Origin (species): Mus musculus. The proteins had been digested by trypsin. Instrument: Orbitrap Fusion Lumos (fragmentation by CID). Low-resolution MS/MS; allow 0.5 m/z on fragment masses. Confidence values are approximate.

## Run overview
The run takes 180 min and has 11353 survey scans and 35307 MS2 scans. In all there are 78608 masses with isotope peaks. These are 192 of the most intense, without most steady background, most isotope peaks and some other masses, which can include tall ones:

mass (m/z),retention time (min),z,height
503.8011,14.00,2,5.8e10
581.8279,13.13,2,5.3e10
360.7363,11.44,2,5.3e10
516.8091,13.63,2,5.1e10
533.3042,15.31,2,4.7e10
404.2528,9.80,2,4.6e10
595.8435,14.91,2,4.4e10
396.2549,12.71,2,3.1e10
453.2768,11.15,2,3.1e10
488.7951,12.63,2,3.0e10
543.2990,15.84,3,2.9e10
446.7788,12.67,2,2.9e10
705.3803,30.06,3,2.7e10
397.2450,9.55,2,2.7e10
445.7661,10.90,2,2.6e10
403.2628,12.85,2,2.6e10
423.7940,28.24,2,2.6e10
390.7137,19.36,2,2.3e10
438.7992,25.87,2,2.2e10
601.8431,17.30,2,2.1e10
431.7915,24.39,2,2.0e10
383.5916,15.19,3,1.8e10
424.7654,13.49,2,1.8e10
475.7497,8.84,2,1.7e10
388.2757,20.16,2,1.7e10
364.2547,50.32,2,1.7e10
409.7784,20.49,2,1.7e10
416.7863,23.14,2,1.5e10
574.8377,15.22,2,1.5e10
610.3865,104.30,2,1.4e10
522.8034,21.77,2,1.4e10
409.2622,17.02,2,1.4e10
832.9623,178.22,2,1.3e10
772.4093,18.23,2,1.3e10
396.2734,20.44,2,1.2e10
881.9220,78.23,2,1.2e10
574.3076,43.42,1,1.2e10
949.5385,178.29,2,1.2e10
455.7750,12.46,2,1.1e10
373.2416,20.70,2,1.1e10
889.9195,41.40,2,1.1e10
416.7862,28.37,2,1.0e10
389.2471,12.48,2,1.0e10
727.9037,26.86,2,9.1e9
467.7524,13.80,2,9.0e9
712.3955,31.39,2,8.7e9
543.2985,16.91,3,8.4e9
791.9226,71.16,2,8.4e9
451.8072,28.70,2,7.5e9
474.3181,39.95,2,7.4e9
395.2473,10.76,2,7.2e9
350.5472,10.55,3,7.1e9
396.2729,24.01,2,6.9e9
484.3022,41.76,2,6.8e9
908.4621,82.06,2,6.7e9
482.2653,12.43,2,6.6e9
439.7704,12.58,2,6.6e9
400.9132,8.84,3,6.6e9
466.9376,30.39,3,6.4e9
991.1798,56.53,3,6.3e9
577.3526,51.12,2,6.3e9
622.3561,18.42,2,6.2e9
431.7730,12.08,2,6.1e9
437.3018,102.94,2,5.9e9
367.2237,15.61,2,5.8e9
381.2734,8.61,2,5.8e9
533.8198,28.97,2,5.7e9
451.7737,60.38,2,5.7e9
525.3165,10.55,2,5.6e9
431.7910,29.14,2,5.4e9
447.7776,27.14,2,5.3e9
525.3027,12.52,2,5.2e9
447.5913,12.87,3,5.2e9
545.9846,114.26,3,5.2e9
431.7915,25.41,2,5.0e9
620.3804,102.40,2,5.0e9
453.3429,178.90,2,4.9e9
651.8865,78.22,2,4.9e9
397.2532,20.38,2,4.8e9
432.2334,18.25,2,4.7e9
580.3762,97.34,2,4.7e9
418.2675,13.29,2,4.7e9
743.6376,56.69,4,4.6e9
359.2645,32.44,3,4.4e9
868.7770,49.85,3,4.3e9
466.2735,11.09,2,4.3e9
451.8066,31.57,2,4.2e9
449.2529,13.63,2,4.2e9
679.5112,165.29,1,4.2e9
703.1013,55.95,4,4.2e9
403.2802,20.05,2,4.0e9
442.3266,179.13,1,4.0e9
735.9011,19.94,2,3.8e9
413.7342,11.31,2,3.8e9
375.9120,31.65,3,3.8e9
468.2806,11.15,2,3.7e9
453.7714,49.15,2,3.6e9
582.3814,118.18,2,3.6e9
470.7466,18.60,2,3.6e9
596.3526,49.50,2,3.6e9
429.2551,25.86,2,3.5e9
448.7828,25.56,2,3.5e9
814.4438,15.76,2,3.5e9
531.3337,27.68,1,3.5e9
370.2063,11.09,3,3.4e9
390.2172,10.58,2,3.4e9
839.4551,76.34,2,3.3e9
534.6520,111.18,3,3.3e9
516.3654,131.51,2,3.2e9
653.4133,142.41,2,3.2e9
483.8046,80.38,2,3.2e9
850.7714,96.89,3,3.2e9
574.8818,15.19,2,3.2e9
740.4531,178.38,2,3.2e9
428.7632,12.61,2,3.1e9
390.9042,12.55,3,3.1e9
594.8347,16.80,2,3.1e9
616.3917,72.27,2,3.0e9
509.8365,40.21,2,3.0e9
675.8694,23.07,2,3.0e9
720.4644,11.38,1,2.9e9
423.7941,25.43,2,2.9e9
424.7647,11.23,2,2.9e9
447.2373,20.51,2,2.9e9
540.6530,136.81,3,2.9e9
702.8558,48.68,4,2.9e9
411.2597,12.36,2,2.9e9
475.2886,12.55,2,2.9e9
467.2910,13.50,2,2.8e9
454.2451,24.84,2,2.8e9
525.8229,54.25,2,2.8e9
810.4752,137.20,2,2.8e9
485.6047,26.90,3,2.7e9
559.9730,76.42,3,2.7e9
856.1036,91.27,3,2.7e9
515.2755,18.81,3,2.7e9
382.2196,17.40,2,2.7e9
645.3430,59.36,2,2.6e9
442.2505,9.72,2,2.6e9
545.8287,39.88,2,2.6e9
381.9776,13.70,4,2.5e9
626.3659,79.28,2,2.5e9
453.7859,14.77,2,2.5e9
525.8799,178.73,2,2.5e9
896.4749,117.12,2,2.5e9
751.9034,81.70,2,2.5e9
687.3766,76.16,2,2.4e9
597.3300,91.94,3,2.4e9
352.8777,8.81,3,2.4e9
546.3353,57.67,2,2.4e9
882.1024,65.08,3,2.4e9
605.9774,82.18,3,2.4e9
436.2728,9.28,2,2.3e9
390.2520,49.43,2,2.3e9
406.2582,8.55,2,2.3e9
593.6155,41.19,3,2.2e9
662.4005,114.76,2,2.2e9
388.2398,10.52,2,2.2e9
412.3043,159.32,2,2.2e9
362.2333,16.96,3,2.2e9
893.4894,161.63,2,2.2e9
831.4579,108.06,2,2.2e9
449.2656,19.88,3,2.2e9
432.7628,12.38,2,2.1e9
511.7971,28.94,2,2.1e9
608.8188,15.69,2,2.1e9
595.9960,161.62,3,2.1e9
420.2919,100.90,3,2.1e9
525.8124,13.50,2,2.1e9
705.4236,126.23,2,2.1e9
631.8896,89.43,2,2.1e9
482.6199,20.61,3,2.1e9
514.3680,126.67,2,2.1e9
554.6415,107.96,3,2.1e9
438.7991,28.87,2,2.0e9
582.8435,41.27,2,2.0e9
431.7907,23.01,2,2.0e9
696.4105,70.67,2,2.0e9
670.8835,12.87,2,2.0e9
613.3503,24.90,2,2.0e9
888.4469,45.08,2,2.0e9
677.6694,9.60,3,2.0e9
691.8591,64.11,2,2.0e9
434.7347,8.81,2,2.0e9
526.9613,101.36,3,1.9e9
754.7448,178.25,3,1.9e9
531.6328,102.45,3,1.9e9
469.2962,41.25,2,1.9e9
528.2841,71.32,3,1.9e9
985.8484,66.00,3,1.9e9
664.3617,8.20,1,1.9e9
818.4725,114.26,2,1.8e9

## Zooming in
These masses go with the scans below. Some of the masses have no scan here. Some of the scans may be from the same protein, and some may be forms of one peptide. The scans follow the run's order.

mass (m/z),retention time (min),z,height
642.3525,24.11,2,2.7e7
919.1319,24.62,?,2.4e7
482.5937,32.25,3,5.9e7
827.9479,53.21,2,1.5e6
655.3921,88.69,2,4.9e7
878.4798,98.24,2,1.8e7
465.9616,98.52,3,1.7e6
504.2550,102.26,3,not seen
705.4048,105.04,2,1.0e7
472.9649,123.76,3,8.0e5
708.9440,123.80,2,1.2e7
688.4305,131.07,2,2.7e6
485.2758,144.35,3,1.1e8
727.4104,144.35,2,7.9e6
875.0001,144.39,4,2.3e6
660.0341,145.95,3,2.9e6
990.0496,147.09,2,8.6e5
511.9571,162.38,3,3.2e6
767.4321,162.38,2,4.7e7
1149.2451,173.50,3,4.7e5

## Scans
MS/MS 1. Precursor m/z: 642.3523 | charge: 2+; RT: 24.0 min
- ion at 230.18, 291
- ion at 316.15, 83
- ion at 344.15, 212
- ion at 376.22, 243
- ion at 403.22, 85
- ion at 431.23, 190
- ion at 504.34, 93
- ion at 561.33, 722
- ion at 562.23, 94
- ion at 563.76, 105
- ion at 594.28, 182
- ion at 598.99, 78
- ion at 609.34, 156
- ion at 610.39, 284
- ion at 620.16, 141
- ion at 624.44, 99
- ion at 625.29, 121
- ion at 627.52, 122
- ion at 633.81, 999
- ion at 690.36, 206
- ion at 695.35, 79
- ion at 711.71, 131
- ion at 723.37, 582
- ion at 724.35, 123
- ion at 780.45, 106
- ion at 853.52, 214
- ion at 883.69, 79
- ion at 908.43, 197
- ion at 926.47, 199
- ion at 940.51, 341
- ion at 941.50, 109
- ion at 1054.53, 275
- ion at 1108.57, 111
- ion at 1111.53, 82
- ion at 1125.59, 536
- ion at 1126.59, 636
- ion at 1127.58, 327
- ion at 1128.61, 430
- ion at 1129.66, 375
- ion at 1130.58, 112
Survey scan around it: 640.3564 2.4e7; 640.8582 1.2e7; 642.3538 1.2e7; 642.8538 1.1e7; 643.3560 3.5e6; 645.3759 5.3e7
Identified fragments: a1 316.15, b1 344.15, y1 376.22, a2 403.22, b2 431.23, y2 504.34, y3 561.33, y3 isotope 562.23, b3 594.28, prec-18(2+) 633.81, y4 690.36, a4 695.35, b4 723.37, b4 isotope 724.35, b5 780.45, y5 853.52, b6 908.43, y6 940.51, y6 isotope 941.50
Peptide matches:
#1 (tmt)-NSYEGQK(tmt), probability 0.99
Source protein: Trimethyllysine dioxygenase, mitochondrial (Tmlhe, Q91ZE0)

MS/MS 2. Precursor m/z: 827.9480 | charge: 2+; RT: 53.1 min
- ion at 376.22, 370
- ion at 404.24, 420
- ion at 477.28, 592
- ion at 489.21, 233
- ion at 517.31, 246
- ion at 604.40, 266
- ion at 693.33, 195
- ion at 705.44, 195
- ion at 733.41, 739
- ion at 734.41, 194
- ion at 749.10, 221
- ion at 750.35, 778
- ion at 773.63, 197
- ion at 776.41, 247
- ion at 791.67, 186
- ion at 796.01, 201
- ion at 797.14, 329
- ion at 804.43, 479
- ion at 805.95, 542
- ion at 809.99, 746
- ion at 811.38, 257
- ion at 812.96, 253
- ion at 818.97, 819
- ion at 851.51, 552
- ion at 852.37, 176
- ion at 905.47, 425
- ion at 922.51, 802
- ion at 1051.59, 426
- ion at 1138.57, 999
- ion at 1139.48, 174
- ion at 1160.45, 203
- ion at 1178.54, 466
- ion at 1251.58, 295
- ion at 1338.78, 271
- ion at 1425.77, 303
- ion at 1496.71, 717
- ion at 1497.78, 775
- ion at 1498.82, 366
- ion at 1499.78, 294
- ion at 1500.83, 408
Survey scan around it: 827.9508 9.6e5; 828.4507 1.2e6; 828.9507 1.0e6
Identified fragments: a2 or y1 376.22, b2 404.24, y2 477.28, a3 489.21, b3 517.31, b4 604.40, y4 693.33, a5 705.44, b5 733.41, b5 isotope 734.41, y5 750.35, a6 776.41, b6 804.43, prec-18(2+) 818.97, y6 851.51, y6 isotope 852.37, b7 905.47, y7 922.51, y8 1051.59, y9 1138.57, y9 isotope 1139.48, b10-18 1160.45, b10 1178.54, y10 1251.58, y11 1338.78
Peptide matches:
#1 (tmt)-SSISEATGSETK(tmt), probability 0.99
Source protein: Platelet-activating factor acetylhydrolase IB subunit beta (Pafah1b1, P63005)

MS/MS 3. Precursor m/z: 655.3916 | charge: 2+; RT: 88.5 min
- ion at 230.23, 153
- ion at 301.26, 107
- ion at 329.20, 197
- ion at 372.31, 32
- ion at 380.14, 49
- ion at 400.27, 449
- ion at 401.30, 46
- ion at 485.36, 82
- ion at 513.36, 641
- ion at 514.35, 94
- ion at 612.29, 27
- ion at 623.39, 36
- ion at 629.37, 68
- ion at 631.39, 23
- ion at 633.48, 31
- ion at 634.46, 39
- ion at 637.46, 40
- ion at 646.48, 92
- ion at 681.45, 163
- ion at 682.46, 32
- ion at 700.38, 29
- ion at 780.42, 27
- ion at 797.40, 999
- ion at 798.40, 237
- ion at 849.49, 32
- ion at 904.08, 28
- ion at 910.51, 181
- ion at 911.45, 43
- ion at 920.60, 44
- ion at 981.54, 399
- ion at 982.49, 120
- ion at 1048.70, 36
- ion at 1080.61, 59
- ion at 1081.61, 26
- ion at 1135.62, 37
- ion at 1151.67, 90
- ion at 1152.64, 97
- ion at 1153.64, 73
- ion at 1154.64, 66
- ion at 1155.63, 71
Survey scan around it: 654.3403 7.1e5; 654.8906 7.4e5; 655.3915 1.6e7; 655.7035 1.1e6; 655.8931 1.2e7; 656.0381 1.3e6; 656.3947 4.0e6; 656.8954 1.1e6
Identified fragments: a1 301.26, b1 329.20, a2 372.31, b2 400.27, b2 isotope 401.30, a3 485.36, b3 513.36, b3 isotope 514.35, y6-17 612.29, y6 629.37, prec-18(2+) 646.48, b5 681.45, y7 700.38, y8-17 780.42, y8 797.40, y8 isotope 798.40, b7 849.49, y9 910.51, y9 isotope 911.45, b8 920.60, y10 981.54, y10 isotope 982.49, b9 1048.70, b10 1135.62
Peptide matches:
#1 (tmt)-VALPAPAAQSR, probability 0.99
Source protein: Papilin (Papln, Q9EPX2)

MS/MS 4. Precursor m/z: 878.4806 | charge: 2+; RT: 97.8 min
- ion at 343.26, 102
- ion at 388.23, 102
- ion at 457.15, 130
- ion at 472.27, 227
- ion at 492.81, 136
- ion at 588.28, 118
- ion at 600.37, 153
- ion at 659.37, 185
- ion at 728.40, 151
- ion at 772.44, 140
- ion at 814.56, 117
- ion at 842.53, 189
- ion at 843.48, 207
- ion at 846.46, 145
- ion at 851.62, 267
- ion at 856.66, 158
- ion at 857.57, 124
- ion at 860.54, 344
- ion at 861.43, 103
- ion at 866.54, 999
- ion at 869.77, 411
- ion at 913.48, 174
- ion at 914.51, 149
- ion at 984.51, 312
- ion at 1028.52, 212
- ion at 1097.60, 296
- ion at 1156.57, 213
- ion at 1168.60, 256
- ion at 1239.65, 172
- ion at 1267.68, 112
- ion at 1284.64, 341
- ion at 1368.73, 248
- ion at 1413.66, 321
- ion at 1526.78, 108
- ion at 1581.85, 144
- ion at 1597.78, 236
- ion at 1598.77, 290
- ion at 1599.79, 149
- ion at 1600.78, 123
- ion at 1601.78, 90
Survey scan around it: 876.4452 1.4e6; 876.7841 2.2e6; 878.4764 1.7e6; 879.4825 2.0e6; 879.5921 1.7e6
Identified fragments: b1 343.26, y3 388.23, b2 472.27, y5 588.28, b3 600.37, y6 659.37, b4 728.40, y7 772.44, b5 842.53, y8 843.48, prec-18(2+) 869.77, b6 913.48, y9 914.51, b7 984.51, y10 1028.52, b8 1097.60, y11 1156.57, b9 1168.60, b10 1239.65, y12-17 1267.68, y12 1284.64, b11 1368.73, y13 1413.66, b13 1581.85
Peptide matches:
#1 (tmt)-LEQQNAALAAEVNR, probability 0.99
Source protein: Desmin (Des, P31001)

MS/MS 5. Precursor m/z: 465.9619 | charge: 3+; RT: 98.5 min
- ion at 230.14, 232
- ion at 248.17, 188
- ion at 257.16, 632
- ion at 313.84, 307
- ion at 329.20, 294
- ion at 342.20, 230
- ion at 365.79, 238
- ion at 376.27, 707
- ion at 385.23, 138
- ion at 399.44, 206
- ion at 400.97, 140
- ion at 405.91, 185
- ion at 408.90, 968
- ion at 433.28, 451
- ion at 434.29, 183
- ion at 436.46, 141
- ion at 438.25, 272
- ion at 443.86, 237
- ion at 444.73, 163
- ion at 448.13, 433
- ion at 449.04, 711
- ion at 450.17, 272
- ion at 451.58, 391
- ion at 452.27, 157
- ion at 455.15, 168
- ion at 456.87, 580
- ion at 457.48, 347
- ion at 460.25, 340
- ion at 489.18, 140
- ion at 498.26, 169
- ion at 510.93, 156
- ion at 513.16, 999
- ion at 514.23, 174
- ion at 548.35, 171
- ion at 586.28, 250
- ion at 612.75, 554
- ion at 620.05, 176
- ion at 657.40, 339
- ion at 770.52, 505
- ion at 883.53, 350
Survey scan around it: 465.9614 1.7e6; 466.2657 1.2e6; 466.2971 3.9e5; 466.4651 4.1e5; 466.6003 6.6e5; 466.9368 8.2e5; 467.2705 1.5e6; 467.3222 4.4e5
Identified fragments: y2(2+) 257.16, y3(2+) or y6(3+) 313.84, b1 or b4(2+) 329.20, y1 376.27, y5(2+) 405.91, b6-18(2+) 433.28, prec-18(3+) 460.25, b7(2+) 510.93, y2 513.16, y2 isotope 514.23, b3 586.28, b4 657.40, b5 770.52, b6 883.53
Peptide matches:
#1 (tmt)-VQEALLHK(tmt), probability 0.99
Source protein: Adhesion G protein-coupled receptor F5 (Adgrf5, G5E8Q8)

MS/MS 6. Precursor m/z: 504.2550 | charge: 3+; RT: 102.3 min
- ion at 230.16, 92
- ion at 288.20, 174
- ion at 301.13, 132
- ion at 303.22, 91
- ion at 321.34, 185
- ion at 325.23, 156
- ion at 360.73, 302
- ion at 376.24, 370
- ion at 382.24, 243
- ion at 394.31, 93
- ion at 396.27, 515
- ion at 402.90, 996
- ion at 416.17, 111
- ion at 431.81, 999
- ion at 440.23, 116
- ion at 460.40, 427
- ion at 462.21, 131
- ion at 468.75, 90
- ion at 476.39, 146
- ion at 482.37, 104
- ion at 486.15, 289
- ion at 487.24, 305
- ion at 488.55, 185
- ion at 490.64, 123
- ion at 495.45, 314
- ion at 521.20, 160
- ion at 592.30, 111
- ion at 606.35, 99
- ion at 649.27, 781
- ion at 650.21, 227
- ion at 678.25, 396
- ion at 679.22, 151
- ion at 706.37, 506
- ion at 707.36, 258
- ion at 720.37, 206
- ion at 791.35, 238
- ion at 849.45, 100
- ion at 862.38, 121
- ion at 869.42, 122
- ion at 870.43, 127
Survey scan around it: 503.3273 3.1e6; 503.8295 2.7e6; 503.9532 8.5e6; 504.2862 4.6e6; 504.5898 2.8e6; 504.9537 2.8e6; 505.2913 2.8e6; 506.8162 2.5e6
Identified fragments: y2 303.22, y5(2+) 325.23, y6(2+) 360.73, b5(2+) 396.27, b6(2+) 431.81, b7(2+) 460.40, y3 521.20, y4 592.30, y5 649.27, y5 isotope 650.21, b4 678.25, b4 isotope 679.22, y6 720.37, b5 791.35, b6 862.38
Peptide matches:
#1 (tmt)-M(ox)VSDIAGAW(diox)QR, probability 0.90
Source protein: Alpha-actinin-2 (Actn2, Q9JI91)

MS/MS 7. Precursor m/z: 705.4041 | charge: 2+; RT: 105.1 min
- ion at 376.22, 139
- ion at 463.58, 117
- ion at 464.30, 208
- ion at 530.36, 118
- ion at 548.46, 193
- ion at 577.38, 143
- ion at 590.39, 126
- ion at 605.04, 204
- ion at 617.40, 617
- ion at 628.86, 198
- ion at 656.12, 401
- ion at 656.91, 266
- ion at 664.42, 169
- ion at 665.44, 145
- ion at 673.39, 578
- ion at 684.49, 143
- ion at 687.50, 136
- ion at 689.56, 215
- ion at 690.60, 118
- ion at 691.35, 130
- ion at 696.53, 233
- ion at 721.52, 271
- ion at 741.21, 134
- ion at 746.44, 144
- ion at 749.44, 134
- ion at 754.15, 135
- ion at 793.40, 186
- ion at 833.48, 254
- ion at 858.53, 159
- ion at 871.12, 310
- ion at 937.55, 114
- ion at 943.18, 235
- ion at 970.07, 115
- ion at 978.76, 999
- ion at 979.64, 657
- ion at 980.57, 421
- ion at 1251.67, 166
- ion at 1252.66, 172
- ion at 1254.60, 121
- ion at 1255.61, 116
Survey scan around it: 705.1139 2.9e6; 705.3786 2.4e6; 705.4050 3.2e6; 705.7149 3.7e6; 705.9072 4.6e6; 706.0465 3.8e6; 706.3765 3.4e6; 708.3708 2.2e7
Identified fragments: y1 376.22, b2 464.30, y3 530.36, b3 577.38, y4 617.40, b4 664.42, prec-18(2+) 696.53, y5 746.44, b5 793.40, y6 833.48, b7 937.55
Peptide matches:
#1 (tmt)-SFLSESGPK(tmt), probability 0.99
Source protein: Sentrin-specific protease 7 (Senp7, Q8BUH8)

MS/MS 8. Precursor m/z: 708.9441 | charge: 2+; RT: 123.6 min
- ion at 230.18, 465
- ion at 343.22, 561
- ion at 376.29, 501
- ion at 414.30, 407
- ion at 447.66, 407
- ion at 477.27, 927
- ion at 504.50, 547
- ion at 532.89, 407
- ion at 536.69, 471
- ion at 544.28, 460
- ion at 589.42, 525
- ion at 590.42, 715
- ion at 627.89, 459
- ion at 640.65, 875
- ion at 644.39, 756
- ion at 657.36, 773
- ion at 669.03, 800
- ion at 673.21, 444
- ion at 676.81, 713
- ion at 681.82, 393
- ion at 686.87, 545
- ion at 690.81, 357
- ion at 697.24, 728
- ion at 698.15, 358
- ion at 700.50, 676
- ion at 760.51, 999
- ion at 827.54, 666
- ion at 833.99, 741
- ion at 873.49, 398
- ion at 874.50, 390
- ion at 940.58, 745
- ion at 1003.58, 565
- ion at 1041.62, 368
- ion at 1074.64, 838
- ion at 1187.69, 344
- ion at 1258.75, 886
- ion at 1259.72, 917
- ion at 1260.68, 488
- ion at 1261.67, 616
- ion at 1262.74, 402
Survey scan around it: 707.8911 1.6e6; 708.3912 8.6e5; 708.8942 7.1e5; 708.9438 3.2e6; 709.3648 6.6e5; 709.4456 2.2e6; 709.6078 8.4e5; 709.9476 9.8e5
Identified fragments: b1 343.22, y1 376.29, b2 414.30, y2 477.27, y3 590.42, b4 657.36, y5 760.51, b6 827.54, b7 940.58, y7 1003.58, b8 1041.62, y8 1074.64
Peptide matches:
#1 (tmt)-LANEGLITK(tmt), probability 0.99
Source protein: Ras GTPase-activating-like protein IQGAP1 (Iqgap1, Q9JKF1)

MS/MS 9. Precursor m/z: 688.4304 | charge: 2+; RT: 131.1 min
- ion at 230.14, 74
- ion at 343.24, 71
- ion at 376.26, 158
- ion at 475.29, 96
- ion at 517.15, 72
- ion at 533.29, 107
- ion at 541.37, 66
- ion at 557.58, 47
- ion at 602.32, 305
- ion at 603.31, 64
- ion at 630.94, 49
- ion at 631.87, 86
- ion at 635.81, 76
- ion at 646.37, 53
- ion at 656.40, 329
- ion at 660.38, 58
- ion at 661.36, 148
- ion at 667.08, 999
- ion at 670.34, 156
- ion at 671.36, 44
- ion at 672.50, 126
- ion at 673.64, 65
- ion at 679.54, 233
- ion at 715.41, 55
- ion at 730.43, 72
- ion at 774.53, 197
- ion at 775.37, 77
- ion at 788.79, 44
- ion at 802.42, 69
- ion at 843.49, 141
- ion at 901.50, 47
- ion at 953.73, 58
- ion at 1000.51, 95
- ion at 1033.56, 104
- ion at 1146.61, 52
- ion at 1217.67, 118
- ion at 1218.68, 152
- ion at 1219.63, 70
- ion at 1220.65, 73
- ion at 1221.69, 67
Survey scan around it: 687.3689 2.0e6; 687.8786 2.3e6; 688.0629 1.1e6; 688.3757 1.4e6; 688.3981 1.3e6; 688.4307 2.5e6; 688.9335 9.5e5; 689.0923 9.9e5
Identified fragments: b1 343.24, y1 376.26, y2 475.29, b4 602.32, b4 isotope 603.31, y4 661.36, prec-18(2+) 679.54, b5 715.41, y5 774.53, y5 isotope 775.37, b6 802.42, b7 901.50, b8 1000.51, y8 1033.56
Peptide matches:
#1 (tmt)-LGSDISVVK(tmt), probability 0.99
Source protein: Saccharopine dehydrogenase-like oxidoreductase (Sccpdh, Q8R127)

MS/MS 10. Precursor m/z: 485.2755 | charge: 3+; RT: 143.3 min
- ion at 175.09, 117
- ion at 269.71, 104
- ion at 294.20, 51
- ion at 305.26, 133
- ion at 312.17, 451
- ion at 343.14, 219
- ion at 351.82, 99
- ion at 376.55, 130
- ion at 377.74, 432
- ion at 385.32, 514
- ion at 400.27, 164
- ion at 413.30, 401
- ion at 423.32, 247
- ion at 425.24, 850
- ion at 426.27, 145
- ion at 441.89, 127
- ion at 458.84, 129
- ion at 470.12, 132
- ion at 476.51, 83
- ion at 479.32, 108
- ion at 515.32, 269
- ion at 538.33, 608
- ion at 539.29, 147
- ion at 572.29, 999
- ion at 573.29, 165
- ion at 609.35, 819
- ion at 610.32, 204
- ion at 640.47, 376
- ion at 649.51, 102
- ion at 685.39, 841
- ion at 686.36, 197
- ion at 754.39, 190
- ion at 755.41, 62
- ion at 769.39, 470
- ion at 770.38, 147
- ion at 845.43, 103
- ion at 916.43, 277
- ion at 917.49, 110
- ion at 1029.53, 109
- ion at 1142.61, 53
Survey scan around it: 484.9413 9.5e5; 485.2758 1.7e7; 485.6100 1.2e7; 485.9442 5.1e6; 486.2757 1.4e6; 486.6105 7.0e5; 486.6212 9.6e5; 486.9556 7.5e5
Identified fragments: y1 175.09, y4(2+) 269.71, y2-18 294.20, y5(2+) 305.26, y2 312.17, b5(2+) 343.14, y9(3+) 351.82, y6(2+) 385.32, b6(2+) 423.32, y3 425.24, y3 isotope 426.27, y7(2+) 441.89, b7(2+) 458.84, y8(2+) 470.12, prec-18(3+) 479.32, b3 515.32, y4 538.33, y4 isotope 539.29, b4 572.29, b4 isotope 573.29, y5 609.35, y5 isotope 610.32, b10(2+) 640.47, b5 685.39, b5 isotope 686.36, y6 769.39, y6 isotope 770.38, b6 845.43, b7 916.43, b7 isotope 917.49, b8 1029.53, b9 1142.61
Peptide matches:
#1 (tmt)-DGLGLC(cam)ALIHR, probability 0.99
Source protein: Alpha-actinin-2 (Actn2, Q9JI91)

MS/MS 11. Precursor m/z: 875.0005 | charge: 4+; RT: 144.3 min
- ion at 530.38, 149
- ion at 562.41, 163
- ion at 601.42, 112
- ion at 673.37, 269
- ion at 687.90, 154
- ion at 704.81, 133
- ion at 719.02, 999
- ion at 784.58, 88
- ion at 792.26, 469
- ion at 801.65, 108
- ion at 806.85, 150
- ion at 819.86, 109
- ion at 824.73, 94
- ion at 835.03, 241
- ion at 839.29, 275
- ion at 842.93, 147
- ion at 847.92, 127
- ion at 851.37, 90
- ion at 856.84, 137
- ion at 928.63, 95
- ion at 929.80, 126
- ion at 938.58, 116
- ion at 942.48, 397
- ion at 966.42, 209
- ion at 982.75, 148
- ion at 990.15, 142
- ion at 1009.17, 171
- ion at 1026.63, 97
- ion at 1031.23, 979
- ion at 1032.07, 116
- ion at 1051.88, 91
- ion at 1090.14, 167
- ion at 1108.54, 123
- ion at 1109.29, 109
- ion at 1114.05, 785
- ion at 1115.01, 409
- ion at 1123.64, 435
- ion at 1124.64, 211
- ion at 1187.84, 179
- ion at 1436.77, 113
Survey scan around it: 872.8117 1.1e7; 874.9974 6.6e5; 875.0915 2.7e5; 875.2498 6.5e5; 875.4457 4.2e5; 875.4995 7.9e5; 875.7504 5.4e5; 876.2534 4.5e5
Identified fragments: y3 530.38, y10(2+) 562.41, y4 601.42, b4 673.37, y17(3+) 687.90, b9(2+) 719.02, y12(2+) or y6-17 784.58, b16(3+) 792.26, y6 801.65, y13(2+) 819.86, b17(3+) 824.73, y8 or b13(2+) 929.80, y22(3+) 942.48, b22(3+) 966.42, y16(2+) 982.75, b23(3+) 990.15, b15(2+) or b24(3+) 1009.17, y9 1026.63, y17(2+) 1031.23, y25(3+) 1051.88, y10 1123.64, y10 isotope 1124.64, b16(2+) 1187.84, b9 1436.77
Peptide matches:
#1 (tmt)-DVNDTASFK(tmt)PPEVASK(tmt)PPGASLAGPK(tmt), probability 0.99
Source protein: Tight junction protein 1 (Tjp1, P39447)

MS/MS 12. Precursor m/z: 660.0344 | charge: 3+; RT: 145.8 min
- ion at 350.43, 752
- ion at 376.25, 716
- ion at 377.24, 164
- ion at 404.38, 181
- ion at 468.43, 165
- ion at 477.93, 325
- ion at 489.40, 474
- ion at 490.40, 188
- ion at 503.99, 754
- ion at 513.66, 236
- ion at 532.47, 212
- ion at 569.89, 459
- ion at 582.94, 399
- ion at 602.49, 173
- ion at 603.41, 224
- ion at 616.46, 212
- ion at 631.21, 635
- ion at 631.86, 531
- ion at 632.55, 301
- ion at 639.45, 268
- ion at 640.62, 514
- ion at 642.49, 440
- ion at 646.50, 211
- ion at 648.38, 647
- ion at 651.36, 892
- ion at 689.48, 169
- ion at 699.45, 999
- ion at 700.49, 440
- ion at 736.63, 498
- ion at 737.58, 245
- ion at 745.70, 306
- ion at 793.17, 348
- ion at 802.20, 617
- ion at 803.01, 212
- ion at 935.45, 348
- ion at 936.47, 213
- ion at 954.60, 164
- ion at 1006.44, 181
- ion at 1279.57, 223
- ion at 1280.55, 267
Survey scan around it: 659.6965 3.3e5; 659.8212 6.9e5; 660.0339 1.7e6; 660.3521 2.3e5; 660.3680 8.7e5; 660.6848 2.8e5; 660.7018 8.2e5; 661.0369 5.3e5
Identified fragments: y4(2+) 350.43, y1 376.25, y1 isotope 377.24, b5(2+) 404.38, b6(2+) 468.43, y2 489.40, y2 isotope 490.40, b7(2+) 503.99, b8(2+) 532.47, b9(2+) 582.94, y3 602.49, b10(2+) 640.62, y4 699.45, y4 isotope 700.49, b12(2+) 745.70, b13-18(2+) 793.17, b13(2+) 802.20, b6 935.45, b6 isotope 936.47, y7-18 954.60, b7 1006.44, b10 1279.57
Peptide matches:
#1 (tmt)-DYVEAQAGTDPLLK(tmt), probability 0.99
Source protein: Guanine nucleotide-binding protein G(I)/G(S)/G(O) subunit gamma-T2 (Gngt2, Q61017)

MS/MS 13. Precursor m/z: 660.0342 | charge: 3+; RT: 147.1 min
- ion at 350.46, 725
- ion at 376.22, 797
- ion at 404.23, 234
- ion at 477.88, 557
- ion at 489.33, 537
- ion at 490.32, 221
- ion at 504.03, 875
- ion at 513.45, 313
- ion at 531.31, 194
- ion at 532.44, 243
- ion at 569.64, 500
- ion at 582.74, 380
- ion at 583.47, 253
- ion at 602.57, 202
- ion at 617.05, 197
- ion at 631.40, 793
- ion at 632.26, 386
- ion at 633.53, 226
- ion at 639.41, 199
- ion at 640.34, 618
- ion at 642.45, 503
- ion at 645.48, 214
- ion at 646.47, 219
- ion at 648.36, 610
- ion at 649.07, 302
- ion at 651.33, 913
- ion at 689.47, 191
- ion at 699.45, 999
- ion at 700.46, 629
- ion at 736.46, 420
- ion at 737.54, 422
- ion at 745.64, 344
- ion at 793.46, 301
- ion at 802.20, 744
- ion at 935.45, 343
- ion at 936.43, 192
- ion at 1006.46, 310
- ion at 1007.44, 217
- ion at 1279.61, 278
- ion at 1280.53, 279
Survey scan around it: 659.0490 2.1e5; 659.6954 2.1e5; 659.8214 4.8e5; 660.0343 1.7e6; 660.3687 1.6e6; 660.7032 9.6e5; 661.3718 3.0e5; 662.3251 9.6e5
The same precursor as scan 12. Shared peaks include scan 12's b10(2+), b12(2+), b13(2+), y1, y2, y3, y4 and y4(2+).
Identified fragments: y4(2+) 350.46, y1 376.22, b5(2+) 404.23, y2 489.33, y2 isotope 490.32, b7(2+) 504.03, b8(2+) 532.44, b9(2+) 582.74, y3 602.57, b10-18(2+) 631.40, b10(2+) 640.34, y4 699.45, b12(2+) 745.64, b13(2+) 802.20, b6 935.45, b6 isotope 936.43, b7 1006.46, b7 isotope 1007.44, b10 1279.61, b10 isotope 1280.53
Peptide matches:
#1 (tmt)-DYVEAQAGTDPLLK(tmt), probability 0.99
Source protein: Guanine nucleotide-binding protein G(I)/G(S)/G(O) subunit gamma-T2 (Gngt2, Q61017)

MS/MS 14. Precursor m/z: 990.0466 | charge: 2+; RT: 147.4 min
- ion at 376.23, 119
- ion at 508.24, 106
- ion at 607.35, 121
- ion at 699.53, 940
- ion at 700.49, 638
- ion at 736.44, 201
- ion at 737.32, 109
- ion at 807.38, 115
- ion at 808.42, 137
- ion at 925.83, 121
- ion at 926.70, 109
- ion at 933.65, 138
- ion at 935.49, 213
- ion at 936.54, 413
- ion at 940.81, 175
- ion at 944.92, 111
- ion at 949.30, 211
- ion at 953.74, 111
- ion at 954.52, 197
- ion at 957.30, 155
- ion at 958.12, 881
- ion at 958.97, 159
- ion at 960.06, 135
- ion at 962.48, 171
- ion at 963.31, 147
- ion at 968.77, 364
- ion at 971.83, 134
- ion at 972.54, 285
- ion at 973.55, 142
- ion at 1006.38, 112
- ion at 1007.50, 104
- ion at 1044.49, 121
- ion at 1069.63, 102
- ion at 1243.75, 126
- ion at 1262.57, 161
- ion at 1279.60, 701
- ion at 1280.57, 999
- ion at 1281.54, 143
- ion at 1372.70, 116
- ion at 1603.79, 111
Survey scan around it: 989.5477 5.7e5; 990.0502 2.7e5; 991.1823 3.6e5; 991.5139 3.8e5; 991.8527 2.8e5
Identified fragments: y1 376.23, b2 508.24, b3 607.35, y4 699.53, b4 736.44, b4 isotope 737.32, b5 807.38, b6 936.54, y7-18 954.52, y7 972.54, y7 isotope 973.55, y10 1243.75, b10-18 1262.57, b10 1280.57, b10 isotope 1281.54, y11 1372.70, b13 1603.79
Peptide matches:
#1 (tmt)-DYVEAQ(deam)AGTDPLLK(tmt), probability 0.80
#2 (tmt)-DYVEAQAGTDPLLK(tmt) via the M+1 peak, probability 0.10
Either deamidation, or the instrument picked a heavier isotope.
Source protein: Guanine nucleotide-binding protein G(I)/G(S)/G(O) subunit gamma-T2 (Gngt2, Q61017)

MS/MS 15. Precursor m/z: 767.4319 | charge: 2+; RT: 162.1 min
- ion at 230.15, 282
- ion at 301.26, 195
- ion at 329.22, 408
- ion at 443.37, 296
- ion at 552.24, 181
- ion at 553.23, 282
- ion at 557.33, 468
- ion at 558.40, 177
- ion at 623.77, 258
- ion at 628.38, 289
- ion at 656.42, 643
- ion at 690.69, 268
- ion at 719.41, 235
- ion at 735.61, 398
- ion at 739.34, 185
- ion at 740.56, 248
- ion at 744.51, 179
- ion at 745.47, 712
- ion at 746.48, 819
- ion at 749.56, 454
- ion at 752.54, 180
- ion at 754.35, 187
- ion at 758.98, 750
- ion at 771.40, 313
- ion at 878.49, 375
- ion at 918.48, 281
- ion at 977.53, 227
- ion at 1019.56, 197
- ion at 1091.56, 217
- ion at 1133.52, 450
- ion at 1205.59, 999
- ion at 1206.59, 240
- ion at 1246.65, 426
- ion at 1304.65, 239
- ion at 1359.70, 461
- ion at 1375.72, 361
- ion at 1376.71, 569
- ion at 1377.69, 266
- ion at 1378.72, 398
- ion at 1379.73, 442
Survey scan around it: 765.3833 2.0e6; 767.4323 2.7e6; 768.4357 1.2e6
Identified fragments: a1 301.26, b1 329.22, b2 443.37, b3 557.33, b3 isotope 558.40, a4 628.38, b4 656.42, b5-17 754.35, b5 771.40, y7 878.49, b6 918.48, y8 977.53, b7 1019.56, y9 1091.56, b8 1133.52, y10 1205.59, y10 isotope 1206.59, b9 1246.65, b10 1359.70
Peptide matches:
#1 (tmt)-VNNVDFTNIIR, probability 0.99
Source protein: Tight junction protein 1 (Tjp1, P39447)

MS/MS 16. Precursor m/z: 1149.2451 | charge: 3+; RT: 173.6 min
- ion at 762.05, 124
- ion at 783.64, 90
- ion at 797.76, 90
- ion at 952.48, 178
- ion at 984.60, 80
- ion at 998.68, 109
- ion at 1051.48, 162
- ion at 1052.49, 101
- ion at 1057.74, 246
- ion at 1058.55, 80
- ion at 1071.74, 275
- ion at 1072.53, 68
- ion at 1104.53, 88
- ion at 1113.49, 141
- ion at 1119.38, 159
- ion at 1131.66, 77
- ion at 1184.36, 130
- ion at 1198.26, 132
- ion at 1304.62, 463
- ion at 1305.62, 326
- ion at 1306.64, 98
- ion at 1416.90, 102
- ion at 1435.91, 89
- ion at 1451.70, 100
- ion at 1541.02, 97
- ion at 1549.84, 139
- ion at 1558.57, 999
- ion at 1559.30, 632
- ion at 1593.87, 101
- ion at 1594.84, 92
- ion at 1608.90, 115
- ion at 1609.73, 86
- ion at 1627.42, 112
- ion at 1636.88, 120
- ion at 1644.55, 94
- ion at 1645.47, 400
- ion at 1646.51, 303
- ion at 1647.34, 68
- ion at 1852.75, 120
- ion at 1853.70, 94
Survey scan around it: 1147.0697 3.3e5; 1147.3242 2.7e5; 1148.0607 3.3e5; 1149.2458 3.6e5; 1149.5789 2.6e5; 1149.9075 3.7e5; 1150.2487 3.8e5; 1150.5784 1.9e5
Identified fragments: b12(2+) 762.05, y9 952.48, y10 1051.48, y10 isotope 1052.49, b18(2+) 1071.74, b21(2+) 1198.26, y13 1304.62, y13 isotope 1305.62, y27(2+) 1416.90, b25(2+) 1435.91, y14 1451.70, y30(2+) 1558.57, b13 1593.87, b13 isotope 1594.84, b30-18(2+) 1627.42, y18 1852.75, y18 isotope 1853.70
Peptide matches:
#1 (tmt)-TP(ox)GLSVRPVPLC(cam)APGSC(cam)FPGVVC(cam)SETATGAR, probability 0.35
Source protein: Cartilage oligomeric matrix protein (Comp, Q9R0G6), if the peptide is right

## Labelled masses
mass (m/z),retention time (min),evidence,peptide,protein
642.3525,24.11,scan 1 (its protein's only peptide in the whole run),(tmt)-NSYEGQK(tmt),Tmlhe (rests on one peptide)
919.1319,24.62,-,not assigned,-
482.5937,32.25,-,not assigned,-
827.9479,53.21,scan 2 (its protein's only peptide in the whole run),(tmt)-SSISEATGSETK(tmt),Pafah1b1 (rests on one peptide)
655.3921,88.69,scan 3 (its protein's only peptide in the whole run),(tmt)-VALPAPAAQSR,Papln (rests on one peptide)
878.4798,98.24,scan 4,(tmt)-LEQQNAALAAEVNR,Des
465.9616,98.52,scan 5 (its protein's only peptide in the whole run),(tmt)-VQEALLHK(tmt),Adgrf5 (rests on one peptide)
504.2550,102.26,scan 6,(tmt)-M(ox)VSDIAGAW(diox)QR,Actn2
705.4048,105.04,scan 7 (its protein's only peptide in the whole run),(tmt)-SFLSESGPK(tmt),Senp7 (rests on one peptide)
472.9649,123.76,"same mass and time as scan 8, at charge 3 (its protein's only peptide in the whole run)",(tmt)-LANEGLITK(tmt),Iqgap1 (rests on one peptide)
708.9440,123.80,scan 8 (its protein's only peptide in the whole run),(tmt)-LANEGLITK(tmt),Iqgap1 (rests on one peptide)
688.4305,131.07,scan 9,(tmt)-LGSDISVVK(tmt),Sccpdh
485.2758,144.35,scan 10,(tmt)-DGLGLC(cam)ALIHR,Actn2
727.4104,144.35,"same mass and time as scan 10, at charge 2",(tmt)-DGLGLC(cam)ALIHR,Actn2
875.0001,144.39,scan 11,(tmt)-DVNDTASFK(tmt)PPEVASK(tmt)PPGASLAGPK(tmt),Tjp1
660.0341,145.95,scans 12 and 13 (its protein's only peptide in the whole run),(tmt)-DYVEAQAGTDPLLK(tmt),Gngt2 (rests on one peptide)
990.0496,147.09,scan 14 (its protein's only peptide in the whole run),(tmt)-DYVEAQ(deam)AGTDPLLK(tmt) (uncertain),Gngt2 (rests on one peptide)
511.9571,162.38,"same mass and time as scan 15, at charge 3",(tmt)-VNNVDFTNIIR,Tjp1
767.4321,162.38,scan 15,(tmt)-VNNVDFTNIIR,Tjp1
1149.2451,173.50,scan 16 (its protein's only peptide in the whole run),(tmt)-TP(ox)GLSVRPVPLC(cam)APGSC(cam)FPGVVC(cam)SETATGAR (only a guess),"Comp, if the peptide is right (rests on one peptide)"

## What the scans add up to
- Scans 6 and 10: 2 peptides of Alpha-actinin-2 (Actn2, Q9JI91). These scans cover residues 182-192 and 367-377 of its 894 residues.
- Scans 11 and 15: 2 peptides of Tight junction protein 1 (Tjp1, P39447). These scans cover residues 470-480 and 1283-1308 of its 1745 residues.